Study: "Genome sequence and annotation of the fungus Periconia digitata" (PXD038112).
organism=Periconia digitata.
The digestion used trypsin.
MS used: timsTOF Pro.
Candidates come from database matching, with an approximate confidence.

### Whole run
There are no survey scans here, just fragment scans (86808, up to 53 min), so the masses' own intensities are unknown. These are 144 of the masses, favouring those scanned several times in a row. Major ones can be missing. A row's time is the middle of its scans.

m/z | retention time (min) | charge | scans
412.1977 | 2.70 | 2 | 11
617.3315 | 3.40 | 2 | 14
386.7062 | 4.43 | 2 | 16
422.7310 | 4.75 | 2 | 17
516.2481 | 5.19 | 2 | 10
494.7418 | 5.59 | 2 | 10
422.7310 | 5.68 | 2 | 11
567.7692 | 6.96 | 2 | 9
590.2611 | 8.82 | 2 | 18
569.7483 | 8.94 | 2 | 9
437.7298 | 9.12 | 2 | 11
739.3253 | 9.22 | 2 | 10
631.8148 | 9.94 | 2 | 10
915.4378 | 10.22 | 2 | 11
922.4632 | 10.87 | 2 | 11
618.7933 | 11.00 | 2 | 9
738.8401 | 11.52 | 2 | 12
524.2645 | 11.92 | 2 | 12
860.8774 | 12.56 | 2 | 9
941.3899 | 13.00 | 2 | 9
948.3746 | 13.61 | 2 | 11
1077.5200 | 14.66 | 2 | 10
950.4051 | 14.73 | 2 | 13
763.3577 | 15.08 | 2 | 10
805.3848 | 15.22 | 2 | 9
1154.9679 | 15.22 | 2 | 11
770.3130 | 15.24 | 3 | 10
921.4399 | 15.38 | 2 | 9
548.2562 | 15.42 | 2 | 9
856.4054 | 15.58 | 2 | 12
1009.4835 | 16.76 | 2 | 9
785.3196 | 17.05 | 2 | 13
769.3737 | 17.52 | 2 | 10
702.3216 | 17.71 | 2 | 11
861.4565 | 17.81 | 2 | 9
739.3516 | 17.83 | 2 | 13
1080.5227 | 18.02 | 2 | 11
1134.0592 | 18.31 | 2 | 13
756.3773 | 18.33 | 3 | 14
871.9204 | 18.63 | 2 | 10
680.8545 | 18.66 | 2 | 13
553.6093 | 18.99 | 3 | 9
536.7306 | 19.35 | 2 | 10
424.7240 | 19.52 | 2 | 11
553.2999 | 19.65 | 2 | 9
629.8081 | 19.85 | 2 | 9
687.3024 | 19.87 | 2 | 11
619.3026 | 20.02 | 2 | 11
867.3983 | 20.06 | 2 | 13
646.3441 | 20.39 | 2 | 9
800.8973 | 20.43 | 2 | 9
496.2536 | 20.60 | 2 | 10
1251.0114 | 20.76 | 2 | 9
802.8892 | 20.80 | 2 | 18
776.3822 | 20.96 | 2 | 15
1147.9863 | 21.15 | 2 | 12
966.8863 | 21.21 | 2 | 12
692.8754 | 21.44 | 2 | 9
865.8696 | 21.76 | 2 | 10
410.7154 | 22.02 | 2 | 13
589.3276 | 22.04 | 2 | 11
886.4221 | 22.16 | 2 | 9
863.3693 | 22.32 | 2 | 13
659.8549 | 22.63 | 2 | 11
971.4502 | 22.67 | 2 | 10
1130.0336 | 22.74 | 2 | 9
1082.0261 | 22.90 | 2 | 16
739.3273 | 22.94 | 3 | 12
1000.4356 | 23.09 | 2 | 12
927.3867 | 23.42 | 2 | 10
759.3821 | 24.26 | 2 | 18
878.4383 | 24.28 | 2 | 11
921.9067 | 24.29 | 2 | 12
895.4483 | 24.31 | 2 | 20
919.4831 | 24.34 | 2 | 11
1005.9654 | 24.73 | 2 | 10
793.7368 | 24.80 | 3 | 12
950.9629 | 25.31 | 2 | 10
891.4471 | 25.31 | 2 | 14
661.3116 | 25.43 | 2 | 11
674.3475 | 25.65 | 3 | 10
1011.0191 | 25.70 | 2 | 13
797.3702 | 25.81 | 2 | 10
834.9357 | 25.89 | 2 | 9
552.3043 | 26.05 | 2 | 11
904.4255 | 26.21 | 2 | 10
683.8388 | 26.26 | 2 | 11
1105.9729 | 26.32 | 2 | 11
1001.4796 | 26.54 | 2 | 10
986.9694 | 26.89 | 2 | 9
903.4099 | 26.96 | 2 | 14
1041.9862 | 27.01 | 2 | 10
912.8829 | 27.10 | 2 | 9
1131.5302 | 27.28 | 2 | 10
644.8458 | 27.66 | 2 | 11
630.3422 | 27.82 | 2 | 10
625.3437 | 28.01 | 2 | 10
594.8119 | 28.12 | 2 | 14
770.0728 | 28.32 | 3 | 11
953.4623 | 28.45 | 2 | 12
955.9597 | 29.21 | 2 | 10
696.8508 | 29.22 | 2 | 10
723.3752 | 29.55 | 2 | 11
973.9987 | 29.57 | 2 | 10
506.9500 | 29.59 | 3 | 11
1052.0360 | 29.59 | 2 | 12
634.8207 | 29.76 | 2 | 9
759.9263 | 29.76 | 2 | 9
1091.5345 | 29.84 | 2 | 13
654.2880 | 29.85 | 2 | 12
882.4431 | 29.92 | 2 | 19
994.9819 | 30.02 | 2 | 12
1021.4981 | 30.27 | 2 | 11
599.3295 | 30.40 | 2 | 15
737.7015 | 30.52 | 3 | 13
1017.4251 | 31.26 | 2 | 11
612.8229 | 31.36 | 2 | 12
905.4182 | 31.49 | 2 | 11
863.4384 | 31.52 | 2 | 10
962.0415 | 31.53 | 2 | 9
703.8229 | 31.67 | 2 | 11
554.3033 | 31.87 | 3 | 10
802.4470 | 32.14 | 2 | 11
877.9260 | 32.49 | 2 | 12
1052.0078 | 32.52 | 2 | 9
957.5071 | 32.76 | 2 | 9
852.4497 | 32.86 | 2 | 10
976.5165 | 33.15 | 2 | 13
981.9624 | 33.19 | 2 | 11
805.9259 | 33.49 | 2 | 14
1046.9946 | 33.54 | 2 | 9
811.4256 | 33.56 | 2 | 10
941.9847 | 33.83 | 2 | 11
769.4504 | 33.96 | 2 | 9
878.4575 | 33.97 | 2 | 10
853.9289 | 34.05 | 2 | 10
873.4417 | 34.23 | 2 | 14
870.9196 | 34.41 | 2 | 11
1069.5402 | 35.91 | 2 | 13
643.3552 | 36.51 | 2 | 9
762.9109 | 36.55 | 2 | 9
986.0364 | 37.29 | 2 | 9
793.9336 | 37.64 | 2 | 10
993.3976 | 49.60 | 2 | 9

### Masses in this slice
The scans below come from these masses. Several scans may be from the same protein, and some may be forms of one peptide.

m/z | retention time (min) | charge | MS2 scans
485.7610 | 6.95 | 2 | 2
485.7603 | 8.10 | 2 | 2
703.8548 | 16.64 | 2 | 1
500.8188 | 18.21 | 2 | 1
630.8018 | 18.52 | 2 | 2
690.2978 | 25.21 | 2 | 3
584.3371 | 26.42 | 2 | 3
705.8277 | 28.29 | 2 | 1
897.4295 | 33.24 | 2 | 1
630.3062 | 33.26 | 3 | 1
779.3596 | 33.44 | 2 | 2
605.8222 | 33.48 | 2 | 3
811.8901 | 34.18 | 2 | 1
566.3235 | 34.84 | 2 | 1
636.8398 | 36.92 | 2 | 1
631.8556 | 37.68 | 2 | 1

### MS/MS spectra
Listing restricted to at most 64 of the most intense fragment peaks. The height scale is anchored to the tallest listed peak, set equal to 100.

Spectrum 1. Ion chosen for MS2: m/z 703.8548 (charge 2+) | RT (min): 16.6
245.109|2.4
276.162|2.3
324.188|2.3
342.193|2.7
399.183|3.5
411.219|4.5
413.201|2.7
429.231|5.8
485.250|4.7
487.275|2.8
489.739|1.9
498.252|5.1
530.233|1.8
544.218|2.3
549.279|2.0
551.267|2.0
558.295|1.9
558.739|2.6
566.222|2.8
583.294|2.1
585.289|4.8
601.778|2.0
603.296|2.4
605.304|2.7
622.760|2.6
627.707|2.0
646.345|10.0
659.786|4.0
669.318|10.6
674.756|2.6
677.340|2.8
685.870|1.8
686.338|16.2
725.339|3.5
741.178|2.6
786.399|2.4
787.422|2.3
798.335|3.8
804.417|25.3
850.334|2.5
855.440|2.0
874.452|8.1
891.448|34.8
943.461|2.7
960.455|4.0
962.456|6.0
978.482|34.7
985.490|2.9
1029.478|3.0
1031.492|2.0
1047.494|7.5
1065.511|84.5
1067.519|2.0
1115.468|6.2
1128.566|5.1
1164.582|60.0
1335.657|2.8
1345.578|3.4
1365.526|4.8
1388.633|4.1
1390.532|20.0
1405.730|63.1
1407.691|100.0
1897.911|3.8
Peak assignments: {"1065.511": "y10", "1164.582": "y11", "891.448": "y8", "978.482": "y9", "804.417": "y7", "686.338": "b7-H2O", "646.345": "y5", "874.452": "b9", "1047.494": "y10-H2O", "429.231": "b4", "498.252": "b5-H2O", "585.289": "b6-H2O", "411.219": "b4-H2O", "960.455": "y9-H2O", "985.490": "b10-H2O", "603.296": "b6", "786.399": "y7-H2O", "276.162": "y2", "324.188": "b3-H2O", "489.739": "y9++"}
Best candidate: EIVSSSTGLEQTR, almost certain, 99%

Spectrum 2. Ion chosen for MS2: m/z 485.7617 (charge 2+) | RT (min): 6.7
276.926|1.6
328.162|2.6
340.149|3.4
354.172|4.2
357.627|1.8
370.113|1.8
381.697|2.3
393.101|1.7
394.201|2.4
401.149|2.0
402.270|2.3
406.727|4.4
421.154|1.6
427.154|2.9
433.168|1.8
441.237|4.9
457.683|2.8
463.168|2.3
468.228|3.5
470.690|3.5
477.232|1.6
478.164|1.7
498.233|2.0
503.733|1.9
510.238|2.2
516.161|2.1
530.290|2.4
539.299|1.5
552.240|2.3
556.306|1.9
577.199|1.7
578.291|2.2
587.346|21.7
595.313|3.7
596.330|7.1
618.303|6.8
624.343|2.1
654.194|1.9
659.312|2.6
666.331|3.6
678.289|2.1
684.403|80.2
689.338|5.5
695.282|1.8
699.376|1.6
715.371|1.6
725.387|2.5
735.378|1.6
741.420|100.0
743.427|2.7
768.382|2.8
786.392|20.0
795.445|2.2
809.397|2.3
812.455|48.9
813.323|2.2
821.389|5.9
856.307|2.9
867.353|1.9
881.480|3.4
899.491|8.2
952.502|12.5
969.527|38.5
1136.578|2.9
Peak assignments: {"741.420": "y8", "684.403": "y7", "812.455": "y9", "587.346": "y6", "899.491": "y10", "441.237": "y10-H2O++", "406.727": "y9++", "354.172": "int(PGQA)", "881.480": "y10-H2O", "552.240": "b7-NH3", "402.270": "y4", "795.445": "y9-NH3", "735.378": "b9-H2O"}
Best candidate: ASAGPGQAIAK, almost certain, 99%

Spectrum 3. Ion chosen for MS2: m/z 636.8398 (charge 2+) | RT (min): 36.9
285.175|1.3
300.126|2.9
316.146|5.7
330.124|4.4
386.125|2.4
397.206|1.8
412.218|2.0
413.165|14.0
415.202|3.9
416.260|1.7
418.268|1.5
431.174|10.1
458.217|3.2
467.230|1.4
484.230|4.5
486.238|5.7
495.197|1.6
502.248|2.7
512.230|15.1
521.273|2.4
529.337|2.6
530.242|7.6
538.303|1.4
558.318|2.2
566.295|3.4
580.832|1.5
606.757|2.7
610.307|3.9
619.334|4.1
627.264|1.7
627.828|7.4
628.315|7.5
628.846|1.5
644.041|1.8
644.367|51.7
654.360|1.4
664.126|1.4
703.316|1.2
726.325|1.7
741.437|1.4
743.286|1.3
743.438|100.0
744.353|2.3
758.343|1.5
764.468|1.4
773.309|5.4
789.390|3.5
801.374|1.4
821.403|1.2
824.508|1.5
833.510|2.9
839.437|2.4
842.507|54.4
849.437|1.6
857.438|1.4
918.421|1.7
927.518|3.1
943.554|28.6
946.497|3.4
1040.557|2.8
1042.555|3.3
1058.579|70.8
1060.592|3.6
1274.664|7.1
Peak assignments: {"743.438": "y6", "1058.579": "y9", "842.507": "y7", "644.367": "y5", "943.554": "y8", "512.230": "b5-H2O", "413.165": "b4-H2O", "431.174": "b4", "530.242": "b5", "627.828": "p-H2O++", "330.124": "b3", "1040.557": "y9-H2O", "502.248": "a5", "529.337": "y4", "521.273": "y9-NH3++", "726.325": "b7-H2O", "416.260": "y3", "824.508": "y7-H2O"}
Best candidate: DVDTVVDLLQR, almost certain, 99%

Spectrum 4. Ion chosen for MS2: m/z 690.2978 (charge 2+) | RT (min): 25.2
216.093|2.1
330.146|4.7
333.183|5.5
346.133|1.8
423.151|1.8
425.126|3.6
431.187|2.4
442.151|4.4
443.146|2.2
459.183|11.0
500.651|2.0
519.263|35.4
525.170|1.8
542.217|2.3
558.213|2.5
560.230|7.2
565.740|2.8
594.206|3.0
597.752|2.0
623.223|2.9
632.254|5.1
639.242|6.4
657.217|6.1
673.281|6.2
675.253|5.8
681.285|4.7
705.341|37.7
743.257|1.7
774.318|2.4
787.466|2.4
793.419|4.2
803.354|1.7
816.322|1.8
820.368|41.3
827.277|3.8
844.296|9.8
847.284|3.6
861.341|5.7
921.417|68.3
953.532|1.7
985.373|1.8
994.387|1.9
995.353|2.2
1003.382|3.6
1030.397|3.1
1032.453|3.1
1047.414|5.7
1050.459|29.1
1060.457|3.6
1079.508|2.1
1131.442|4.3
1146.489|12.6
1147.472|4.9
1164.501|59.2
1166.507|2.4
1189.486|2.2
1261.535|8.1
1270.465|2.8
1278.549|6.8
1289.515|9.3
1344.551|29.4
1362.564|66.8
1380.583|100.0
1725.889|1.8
Peak assignments: {"921.417": "y7", "1164.501": "y9", "820.368": "y6", "705.341": "y5", "519.263": "y4", "1050.459": "y8", "1146.489": "y9-H2O", "459.183": "b4", "844.296": "b7-NH3", "1261.535": "y10-NH3", "560.230": "b5", "1278.549": "y10", "675.253": "b6", "1047.414": "b8", "861.341": "b7", "333.183": "y3", "1147.472": "y9-NH3", "330.146": "b3", "681.285": "p-H2O++", "442.151": "b4-NH3", "1131.442": "b9-NH3", "1032.453": "y8-H2O", "1030.397": "b8-NH3", "431.187": "a4", "542.217": "b5-H2O", "803.354": "y6-NH3"}
Best candidate: TNNETDWWTGR, almost certain, 99%

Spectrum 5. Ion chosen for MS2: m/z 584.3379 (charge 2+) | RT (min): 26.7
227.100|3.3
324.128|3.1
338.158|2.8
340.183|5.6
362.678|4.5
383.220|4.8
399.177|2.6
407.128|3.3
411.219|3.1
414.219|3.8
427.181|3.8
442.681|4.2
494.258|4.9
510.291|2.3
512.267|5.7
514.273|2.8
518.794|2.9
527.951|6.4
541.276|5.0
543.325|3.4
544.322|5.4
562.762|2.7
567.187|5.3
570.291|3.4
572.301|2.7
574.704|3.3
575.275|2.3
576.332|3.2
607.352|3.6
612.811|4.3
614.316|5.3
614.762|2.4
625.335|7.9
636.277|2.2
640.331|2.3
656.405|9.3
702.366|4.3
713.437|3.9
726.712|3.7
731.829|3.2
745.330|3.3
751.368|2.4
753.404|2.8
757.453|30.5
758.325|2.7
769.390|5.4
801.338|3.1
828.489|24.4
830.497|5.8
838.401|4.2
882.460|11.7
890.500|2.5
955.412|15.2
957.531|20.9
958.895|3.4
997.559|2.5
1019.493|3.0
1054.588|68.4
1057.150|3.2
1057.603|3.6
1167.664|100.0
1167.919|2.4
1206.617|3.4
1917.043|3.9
Peak assignments: {"1167.664": "p", "1054.588": "y10", "757.453": "y7", "828.489": "y8", "957.531": "y9", "656.405": "y6", "512.267": "b5", "340.183": "b3", "494.258": "b5-H2O", "607.352": "b6-H2O", "543.325": "y5", "411.219": "b4", "518.794": "y10-H2O++"}
Best candidate: LPEATLTPGLR, almost certain, 99%

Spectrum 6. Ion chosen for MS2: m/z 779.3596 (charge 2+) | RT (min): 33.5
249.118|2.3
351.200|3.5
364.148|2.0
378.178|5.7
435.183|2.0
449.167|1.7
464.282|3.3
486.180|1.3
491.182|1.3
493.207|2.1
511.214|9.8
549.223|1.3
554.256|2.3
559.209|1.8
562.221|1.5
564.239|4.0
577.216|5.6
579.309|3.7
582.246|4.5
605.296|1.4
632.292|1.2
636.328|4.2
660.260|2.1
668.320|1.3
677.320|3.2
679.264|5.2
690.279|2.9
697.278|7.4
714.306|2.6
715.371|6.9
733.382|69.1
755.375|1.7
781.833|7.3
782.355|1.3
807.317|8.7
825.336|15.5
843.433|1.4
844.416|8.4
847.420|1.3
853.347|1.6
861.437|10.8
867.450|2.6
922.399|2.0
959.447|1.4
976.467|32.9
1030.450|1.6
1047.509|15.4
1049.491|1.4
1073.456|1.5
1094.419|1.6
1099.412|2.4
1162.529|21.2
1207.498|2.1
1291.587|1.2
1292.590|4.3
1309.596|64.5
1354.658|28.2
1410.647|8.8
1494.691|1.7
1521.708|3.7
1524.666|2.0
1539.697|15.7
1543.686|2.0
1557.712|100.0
Peak assignments: {"1557.712": "p", "733.382": "y7", "1309.596": "y12", "976.467": "y9", "1162.529": "y11", "825.336": "b7", "1047.509": "y10", "861.437": "y8", "511.214": "b4", "1410.647": "y13", "807.317": "b7-H2O", "844.416": "y8-NH3", "697.278": "b6", "715.371": "y7-H2O", "378.178": "b3-H2O", "679.264": "b6-H2O", "582.246": "b5", "636.328": "y6", "564.239": "b5-H2O", "579.309": "y5", "351.200": "y3", "464.282": "y4", "249.118": "b2", "554.256": "a5", "493.207": "b4-H2O", "364.148": "int(TFD)", "435.183": "int(TFDA)", "843.433": "y8-H2O", "959.447": "y9-NH3", "1291.587": "y12-H2O"}
Best candidate: FTFDADQPGDLGFK, almost certain, 99%

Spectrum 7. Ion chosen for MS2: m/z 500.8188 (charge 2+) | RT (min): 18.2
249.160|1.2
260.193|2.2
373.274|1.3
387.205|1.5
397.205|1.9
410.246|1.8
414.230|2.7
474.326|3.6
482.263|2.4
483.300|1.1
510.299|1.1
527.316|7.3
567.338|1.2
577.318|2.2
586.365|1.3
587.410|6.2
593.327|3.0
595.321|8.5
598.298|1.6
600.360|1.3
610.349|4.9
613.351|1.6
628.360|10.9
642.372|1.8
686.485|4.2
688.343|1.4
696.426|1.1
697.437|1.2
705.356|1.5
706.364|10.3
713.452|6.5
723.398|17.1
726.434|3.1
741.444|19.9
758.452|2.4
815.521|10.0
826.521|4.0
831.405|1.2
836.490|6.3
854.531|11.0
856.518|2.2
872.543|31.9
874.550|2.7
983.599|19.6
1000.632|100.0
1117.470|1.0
Peak assignments: {"1000.632": "p", "872.543": "y8", "741.444": "b7", "854.531": "b8", "628.360": "b6", "815.521": "y7", "527.316": "b5", "713.452": "a7", "587.410": "y5", "610.349": "b6-H2O", "686.485": "y6", "474.326": "y4", "414.230": "b4", "260.193": "y2", "397.205": "b4-NH3", "373.274": "y3", "510.299": "b5-NH3"}
Best candidate: KGEVITILK, almost certain, 99%

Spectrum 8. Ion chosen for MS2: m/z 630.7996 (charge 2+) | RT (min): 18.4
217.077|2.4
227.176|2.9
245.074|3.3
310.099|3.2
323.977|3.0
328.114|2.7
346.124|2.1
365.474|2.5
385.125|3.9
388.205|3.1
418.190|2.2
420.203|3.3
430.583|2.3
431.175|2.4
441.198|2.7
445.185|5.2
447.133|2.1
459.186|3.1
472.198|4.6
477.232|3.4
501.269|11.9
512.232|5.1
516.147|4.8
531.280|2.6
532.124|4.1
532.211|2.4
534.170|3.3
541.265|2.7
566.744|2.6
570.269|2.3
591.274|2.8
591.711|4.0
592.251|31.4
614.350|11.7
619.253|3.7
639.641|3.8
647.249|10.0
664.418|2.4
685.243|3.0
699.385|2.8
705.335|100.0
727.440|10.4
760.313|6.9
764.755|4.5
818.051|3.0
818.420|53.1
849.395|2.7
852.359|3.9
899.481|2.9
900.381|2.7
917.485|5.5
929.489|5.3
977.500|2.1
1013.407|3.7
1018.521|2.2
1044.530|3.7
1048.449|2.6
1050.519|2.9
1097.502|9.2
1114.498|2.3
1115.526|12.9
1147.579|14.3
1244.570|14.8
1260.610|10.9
Peak assignments: {"501.269": "y4", "614.350": "y5", "727.440": "y6", "647.249": "b6", "929.489": "y8", "516.147": "b5-H2O", "619.253": "a6", "1044.530": "y9", "534.170": "b5", "217.077": "b2"}
Best candidate: SEDSDILPTQR, highly likely, 90%

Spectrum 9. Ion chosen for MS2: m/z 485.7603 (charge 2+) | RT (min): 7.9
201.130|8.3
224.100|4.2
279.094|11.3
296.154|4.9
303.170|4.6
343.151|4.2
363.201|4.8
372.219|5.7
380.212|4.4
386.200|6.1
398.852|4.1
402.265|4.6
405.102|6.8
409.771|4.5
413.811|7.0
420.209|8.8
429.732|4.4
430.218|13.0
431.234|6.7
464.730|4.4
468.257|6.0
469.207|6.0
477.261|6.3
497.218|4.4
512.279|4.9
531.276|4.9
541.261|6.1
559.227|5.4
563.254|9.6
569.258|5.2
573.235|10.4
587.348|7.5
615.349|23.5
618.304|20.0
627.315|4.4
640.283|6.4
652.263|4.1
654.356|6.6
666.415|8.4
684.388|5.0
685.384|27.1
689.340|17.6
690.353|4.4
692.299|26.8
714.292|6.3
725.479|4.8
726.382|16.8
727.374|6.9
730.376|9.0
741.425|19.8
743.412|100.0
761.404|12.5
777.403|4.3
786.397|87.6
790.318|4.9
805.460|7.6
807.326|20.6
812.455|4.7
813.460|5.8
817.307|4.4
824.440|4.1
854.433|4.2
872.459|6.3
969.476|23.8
Same precursor as scan 2. Recurring here: that scan's y4, y6, y7, y8 and y9.
Peak assignments: {"741.425": "y8", "587.348": "y6", "477.261": "p-NH3++", "569.258": "b7", "684.388": "y7", "812.455": "y9", "402.265": "y4", "824.440": "b10"}
Best candidate: ASAGPGQAIAK, highly likely, 90%

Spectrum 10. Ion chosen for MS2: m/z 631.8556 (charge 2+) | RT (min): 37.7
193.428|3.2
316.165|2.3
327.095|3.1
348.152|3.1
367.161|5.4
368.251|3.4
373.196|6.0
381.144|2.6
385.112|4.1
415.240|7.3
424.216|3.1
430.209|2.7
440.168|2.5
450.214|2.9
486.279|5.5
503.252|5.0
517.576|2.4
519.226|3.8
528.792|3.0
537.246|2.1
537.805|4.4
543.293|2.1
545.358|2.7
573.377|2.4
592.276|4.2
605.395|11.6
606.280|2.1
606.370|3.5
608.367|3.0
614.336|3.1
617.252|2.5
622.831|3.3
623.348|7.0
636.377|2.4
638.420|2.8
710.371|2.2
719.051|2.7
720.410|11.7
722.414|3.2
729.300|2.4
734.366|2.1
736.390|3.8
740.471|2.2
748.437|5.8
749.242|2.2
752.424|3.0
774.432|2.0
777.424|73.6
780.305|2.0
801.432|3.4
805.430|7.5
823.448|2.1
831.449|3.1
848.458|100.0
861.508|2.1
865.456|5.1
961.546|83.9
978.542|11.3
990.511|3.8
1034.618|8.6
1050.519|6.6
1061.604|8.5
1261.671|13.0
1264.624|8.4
Peak assignments: {"848.458": "y8", "961.546": "y9", "777.424": "y7", "720.410": "y6", "415.240": "b4", "623.348": "p-NH3++", "486.279": "b5", "831.449": "y8-NH3", "543.293": "b6"}
Best candidate: MAVLAGDFLLGR, highly likely, 90%

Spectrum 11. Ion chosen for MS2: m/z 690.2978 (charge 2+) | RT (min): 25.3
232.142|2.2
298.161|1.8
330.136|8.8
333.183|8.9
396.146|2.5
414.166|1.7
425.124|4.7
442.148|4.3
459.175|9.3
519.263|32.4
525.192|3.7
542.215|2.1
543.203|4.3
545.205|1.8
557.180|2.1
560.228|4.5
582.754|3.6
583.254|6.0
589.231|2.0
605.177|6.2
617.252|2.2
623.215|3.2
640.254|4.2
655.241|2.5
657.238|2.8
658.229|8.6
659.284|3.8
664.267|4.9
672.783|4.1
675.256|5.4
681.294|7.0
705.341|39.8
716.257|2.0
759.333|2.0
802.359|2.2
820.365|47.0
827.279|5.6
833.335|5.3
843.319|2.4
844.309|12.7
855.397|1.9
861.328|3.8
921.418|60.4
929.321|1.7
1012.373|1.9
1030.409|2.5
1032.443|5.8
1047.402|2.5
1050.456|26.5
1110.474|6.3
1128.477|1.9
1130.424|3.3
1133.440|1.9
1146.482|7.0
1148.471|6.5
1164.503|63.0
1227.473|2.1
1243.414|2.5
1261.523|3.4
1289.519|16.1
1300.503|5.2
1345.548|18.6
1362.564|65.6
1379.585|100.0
The same precursor as scan 4 and at about the same time. Shared peaks include scan 4's b8, y3, y4, y5, y6, y7, y8 and y9.
Peak assignments: {"1379.585": "p", "1164.503": "y9", "921.418": "y7", "820.365": "y6", "705.341": "y5", "519.263": "y4", "1050.456": "y8", "844.309": "b7-NH3", "459.175": "b4", "333.183": "y3", "330.136": "b3", "658.229": "b6-NH3", "681.294": "p-H2O++", "1146.482": "y9-H2O", "1148.471": "b9", "1032.443": "y8-H2O", "675.256": "b6", "833.335": "a7", "560.228": "b5", "543.203": "b5-NH3", "442.148": "b4-NH3", "861.328": "b7", "582.754": "y9++", "1261.523": "y10-NH3", "1130.424": "b9-H2O", "657.238": "b6-H2O", "1030.409": "b8-NH3", "1047.402": "b8", "843.319": "b7-H2O", "802.359": "y6-H2O", "232.142": "y2", "542.215": "b5-H2O"}
Best candidate: TNNETDWWTGR, almost certain, 99%

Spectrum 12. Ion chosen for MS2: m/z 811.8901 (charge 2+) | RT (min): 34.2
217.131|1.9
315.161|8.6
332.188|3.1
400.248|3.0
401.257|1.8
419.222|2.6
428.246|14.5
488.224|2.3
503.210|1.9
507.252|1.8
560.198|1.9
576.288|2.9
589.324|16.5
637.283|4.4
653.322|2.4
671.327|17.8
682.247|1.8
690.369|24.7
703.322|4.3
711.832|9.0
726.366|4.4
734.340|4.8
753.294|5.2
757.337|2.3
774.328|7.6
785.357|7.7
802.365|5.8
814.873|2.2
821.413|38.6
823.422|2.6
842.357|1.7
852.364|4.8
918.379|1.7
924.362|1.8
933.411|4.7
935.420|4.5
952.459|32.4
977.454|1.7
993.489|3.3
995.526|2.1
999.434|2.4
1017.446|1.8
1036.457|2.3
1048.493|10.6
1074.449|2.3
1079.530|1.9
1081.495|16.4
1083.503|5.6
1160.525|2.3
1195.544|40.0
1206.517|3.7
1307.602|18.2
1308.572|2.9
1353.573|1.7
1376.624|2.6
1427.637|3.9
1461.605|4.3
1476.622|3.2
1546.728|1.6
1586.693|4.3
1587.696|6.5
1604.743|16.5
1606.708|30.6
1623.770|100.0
Peak assignments: {"1195.544": "y12", "821.413": "y9", "952.459": "y10", "690.369": "y8", "671.327": "b6", "589.324": "y7", "1081.495": "y11", "428.246": "b4", "711.832": "y14++", "315.161": "b3", "785.357": "b7-NH3", "802.365": "b7", "933.411": "b8", "935.420": "y10-NH3", "703.322": "y14-NH3++", "332.188": "y4", "400.248": "a4", "419.222": "y5", "653.322": "b6-H2O", "1074.449": "b10-NH3", "1017.446": "b9-NH3"}
Best candidate: SLNINEMMTGLSAGGK, almost certain, 99%

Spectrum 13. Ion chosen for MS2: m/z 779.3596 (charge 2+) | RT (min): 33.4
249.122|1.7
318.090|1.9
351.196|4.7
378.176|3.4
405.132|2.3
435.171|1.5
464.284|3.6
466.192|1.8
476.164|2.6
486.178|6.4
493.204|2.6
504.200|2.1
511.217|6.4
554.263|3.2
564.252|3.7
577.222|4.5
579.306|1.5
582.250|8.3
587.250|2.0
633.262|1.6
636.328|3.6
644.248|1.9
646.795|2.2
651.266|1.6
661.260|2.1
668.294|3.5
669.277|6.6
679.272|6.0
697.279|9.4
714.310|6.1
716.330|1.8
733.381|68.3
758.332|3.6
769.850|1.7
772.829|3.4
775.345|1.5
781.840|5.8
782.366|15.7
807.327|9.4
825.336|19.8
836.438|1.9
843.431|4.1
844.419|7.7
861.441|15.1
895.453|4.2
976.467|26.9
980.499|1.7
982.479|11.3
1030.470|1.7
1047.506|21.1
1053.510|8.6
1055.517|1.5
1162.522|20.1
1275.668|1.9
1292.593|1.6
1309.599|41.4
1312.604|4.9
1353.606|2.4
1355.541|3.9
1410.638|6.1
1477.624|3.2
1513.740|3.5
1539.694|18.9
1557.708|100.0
Same precursor as scan 6 and at about the same time. Shared peaks include that scan's y6, y7, y8, y9, y10, y11, y12 and y13.
Peak assignments: {"1557.708": "p", "733.381": "y7", "1309.599": "y12", "976.467": "y9", "1047.506": "y10", "1162.522": "y11", "825.336": "b7", "861.441": "y8", "807.327": "b7-H2O", "697.279": "b6", "582.250": "b5", "844.419": "y8-NH3", "511.217": "b4", "1410.638": "y13", "679.272": "b6-H2O", "351.196": "y3", "843.431": "y8-H2O", "636.328": "y6", "464.284": "y4", "378.176": "b3-H2O", "493.204": "b4-H2O", "646.795": "y12-NH3++", "1030.470": "y10-NH3", "249.122": "b2", "579.306": "y5"}
Best candidate: FTFDADQPGDLGFK, almost certain, 99%

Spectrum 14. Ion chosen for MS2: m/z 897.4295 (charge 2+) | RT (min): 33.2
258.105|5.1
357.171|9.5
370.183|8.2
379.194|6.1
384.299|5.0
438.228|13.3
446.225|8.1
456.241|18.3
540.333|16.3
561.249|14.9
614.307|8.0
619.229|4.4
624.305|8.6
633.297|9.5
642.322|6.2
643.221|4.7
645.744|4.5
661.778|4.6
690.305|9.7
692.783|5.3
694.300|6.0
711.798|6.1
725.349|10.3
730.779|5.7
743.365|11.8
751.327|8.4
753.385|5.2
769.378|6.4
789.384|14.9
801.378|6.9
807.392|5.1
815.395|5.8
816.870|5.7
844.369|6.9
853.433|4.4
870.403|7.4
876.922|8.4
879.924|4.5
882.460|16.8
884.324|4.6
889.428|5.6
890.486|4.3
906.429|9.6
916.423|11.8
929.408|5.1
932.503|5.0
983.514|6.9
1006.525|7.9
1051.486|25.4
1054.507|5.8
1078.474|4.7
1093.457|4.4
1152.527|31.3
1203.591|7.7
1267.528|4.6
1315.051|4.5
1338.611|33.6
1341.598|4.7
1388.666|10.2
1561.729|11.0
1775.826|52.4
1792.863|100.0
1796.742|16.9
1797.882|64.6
Peak assignments: {"1338.611": "y11", "1152.527": "y10", "1051.486": "y9", "456.241": "b4", "561.249": "y5", "438.228": "b4-H2O", "743.365": "b6", "725.349": "b6-H2O", "690.305": "y6", "906.429": "b7", "357.171": "b3", "624.305": "b5-H2O", "446.225": "y4", "870.403": "y8-H2O", "642.322": "b5", "258.105": "b2"}
Best candidate: EQVVWTYVVEDPDSK, almost certain, 99%

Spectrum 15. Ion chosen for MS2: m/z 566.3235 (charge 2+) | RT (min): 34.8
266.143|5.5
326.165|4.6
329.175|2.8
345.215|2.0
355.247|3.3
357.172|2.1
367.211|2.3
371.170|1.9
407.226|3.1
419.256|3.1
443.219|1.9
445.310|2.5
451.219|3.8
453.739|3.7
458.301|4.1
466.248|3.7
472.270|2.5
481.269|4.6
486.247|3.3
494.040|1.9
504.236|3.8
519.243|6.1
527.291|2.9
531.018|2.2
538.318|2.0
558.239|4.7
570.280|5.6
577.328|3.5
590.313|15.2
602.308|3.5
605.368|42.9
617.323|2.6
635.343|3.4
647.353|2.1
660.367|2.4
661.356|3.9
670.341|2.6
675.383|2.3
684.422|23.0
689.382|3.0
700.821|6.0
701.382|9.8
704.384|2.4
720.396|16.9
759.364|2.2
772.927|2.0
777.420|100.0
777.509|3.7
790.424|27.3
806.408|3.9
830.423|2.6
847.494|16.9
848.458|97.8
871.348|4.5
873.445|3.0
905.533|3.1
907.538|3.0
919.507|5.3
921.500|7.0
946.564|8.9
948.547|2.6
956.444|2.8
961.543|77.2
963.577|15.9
Compared with scan 10, the neutral mass is about 131.06 Da lighter. Recurring here: that scan's y6, y7, y8 and y9.
Peak assignments: {"777.420": "y7", "848.458": "y8", "961.543": "y9", "605.368": "y5", "720.396": "y6", "481.269": "y9++", "458.301": "y4", "527.291": "b6", "472.270": "y9-H2O++", "357.172": "int(LAGD)", "345.215": "y3"}
Best candidate: AVLAGDFLLGR, almost certain, 99%

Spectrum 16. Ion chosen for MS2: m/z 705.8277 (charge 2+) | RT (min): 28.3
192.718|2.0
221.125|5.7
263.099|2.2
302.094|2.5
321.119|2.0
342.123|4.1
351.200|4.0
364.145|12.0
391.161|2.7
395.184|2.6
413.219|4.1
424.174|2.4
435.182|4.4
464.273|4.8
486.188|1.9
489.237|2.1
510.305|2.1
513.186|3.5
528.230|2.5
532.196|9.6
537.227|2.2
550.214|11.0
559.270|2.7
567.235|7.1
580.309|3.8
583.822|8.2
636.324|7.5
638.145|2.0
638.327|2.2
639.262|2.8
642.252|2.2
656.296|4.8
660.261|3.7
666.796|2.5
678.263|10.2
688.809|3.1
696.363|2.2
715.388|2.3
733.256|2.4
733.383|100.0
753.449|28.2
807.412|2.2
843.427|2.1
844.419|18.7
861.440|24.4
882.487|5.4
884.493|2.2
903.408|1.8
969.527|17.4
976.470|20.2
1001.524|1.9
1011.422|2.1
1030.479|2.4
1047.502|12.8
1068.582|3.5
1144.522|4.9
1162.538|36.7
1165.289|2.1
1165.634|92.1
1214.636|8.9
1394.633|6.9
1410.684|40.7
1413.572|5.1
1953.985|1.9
Against scan 6, this peptide measures about 147.06 Da lighter. The peaks in common include that scan's y3, y6, y7, y8, y9, y10 and y11. Moved by the same mass: that scan's b4 to 364.145 (b3 here), b5 to 435.182 (b4 here), b6 to 550.214 (b5 here), b7 to 678.263 (b6 here).
Peak assignments: {"733.383": "y7", "1162.538": "y11", "861.440": "y8", "976.470": "y9", "844.419": "y8-NH3", "1047.502": "y10", "364.145": "b3", "550.214": "b5", "678.263": "b6", "532.196": "b5-H2O", "636.324": "y6", "221.125": "a2", "1144.522": "y11-H2O", "435.182": "b4", "351.200": "y3", "660.261": "b6-H2O", "302.094": "int(DAD)", "1030.479": "y10-NH3", "715.388": "y7-H2O", "263.099": "int(FD)", "843.427": "y8-H2O"}
Best candidate: TFDADQPGDLGFK, almost certain, 99%

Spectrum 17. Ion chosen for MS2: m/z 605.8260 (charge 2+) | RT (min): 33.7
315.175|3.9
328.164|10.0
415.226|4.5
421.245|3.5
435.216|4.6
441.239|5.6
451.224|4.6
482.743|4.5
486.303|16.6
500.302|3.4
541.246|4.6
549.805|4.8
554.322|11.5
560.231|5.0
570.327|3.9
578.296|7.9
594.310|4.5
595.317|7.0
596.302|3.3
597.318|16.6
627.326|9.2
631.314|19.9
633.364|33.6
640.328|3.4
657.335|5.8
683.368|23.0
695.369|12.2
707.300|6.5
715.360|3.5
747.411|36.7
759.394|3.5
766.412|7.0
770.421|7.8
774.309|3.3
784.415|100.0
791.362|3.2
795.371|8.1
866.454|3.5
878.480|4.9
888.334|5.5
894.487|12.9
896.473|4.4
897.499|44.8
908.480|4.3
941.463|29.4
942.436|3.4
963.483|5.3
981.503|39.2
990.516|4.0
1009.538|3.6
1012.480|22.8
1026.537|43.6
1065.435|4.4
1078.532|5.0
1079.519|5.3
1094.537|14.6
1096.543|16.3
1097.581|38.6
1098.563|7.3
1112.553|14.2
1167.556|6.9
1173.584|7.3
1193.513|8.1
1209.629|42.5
Peak assignments: {"784.415": "y7", "897.499": "y8", "1026.537": "y9", "1097.581": "y10", "683.368": "y6", "597.318": "p-NH3++", "554.322": "y5", "328.164": "y3", "770.421": "b7", "766.412": "y7-H2O", "657.335": "b6", "441.239": "y4"}
Best candidate: LAEITELIHTA, almost certain, 99%

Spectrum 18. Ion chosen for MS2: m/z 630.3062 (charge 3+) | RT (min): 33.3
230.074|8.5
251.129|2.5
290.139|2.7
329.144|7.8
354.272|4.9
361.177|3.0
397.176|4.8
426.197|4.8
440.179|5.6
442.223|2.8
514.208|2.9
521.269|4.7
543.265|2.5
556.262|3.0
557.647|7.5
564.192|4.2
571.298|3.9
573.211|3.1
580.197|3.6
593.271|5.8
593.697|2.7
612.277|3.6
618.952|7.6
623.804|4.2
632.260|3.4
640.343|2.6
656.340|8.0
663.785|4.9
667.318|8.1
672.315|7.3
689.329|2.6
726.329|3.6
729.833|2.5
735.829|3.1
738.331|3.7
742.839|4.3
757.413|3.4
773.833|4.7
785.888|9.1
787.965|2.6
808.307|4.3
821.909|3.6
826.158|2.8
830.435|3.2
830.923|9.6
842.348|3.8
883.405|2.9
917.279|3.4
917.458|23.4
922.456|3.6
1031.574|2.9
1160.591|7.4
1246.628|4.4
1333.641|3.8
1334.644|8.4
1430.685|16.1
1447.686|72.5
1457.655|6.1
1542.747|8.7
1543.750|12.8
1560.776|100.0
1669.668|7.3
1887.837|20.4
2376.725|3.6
Peak assignments: {"1560.776": "y13", "1447.686": "y12", "917.458": "y7", "1430.685": "y12-NH3", "1543.750": "y13-NH3", "1542.747": "y13-H2O", "230.074": "b2", "667.318": "y11++", "656.340": "y5", "329.144": "b3", "1246.628": "y10", "623.804": "y10++", "571.298": "y9-H2O++", "842.348": "b8-NH3", "1333.641": "y11", "821.909": "y14-NH3++", "830.435": "y14++", "556.262": "b5", "442.223": "b4", "543.265": "y4"}
Best candidate: DNVLNSSEINFLC(+57.02)VHK, highly likely, 90%

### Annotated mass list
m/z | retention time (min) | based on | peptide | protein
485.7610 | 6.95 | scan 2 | ASAGPGQAIAK | SH3 domain-containing protein (A0A9W4U964)
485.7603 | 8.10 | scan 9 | ASAGPGQAIAK | SH3 domain-containing protein (A0A9W4U964)
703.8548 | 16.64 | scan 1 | EIVSSSTGLEQTR | geranylgeranyl diphosphate synthase (A0A9W4UGK2)
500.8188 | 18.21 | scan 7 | KGEVITILK | SH3 domain-containing protein (A0A9W4U964)
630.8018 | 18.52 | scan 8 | SEDSDILPTQR | geranylgeranyl diphosphate synthase (A0A9W4UGK2)
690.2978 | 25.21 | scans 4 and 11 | TNNETDWWTGR | SH3 domain-containing protein (A0A9W4U964)
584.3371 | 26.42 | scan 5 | LPEATLTPGLR | Glycylpeptide N-tetradecanoyltransferase (A0A9W4XWZ9)
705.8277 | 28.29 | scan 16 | TFDADQPGDLGFK | SH3 domain-containing protein (A0A9W4U964)
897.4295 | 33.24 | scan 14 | EQVVWTYVVEDPDSK | Glycylpeptide N-tetradecanoyltransferase (A0A9W4XWZ9)
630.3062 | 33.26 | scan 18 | DNVLNSSEINFLC(+57.02)VHK | Glycylpeptide N-tetradecanoyltransferase (A0A9W4XWZ9)
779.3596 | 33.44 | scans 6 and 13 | FTFDADQPGDLGFK | SH3 domain-containing protein (A0A9W4U964)
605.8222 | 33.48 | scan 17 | LAEITELIHTA | geranylgeranyl diphosphate synthase (A0A9W4UGK2)
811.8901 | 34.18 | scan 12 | SLNINEMMTGLSAGGK | Glycylpeptide N-tetradecanoyltransferase (A0A9W4XWZ9)
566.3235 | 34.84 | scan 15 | AVLAGDFLLGR | geranylgeranyl diphosphate synthase (A0A9W4UGK2)
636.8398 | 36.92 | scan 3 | DVDTVVDLLQR | Glycylpeptide N-tetradecanoyltransferase (A0A9W4XWZ9)
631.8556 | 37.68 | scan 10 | MAVLAGDFLLGR | geranylgeranyl diphosphate synthase (A0A9W4UGK2)

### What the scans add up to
- Scans 1, 8, 10, 15 and 17: 5 peptides of geranylgeranyl diphosphate synthase (PDIGIT_LOCUS7678, A0A9W4UGK2). These scans cover residues 178-188, 190-200, 228-239 and 397-409 of its 447 residues.
- Scans 2, 4, 6, 7, 9, 11, 13 and 16: 5 peptides of SH3 domain-containing protein (PDIGIT_LOCUS4798, A0A9W4U964). These scans cover residues 354-387 and 389-399 of its 409 residues.
- Scans 3, 5, 12, 14 and 18: 5 peptides of Glycylpeptide N-tetradecanoyltransferase (PDIGIT_LOCUS9953, A0A9W4XWZ9). These scans cover residues 125-140, 274-289, 366-376, 382-392 and 420-434 of its 561 residues.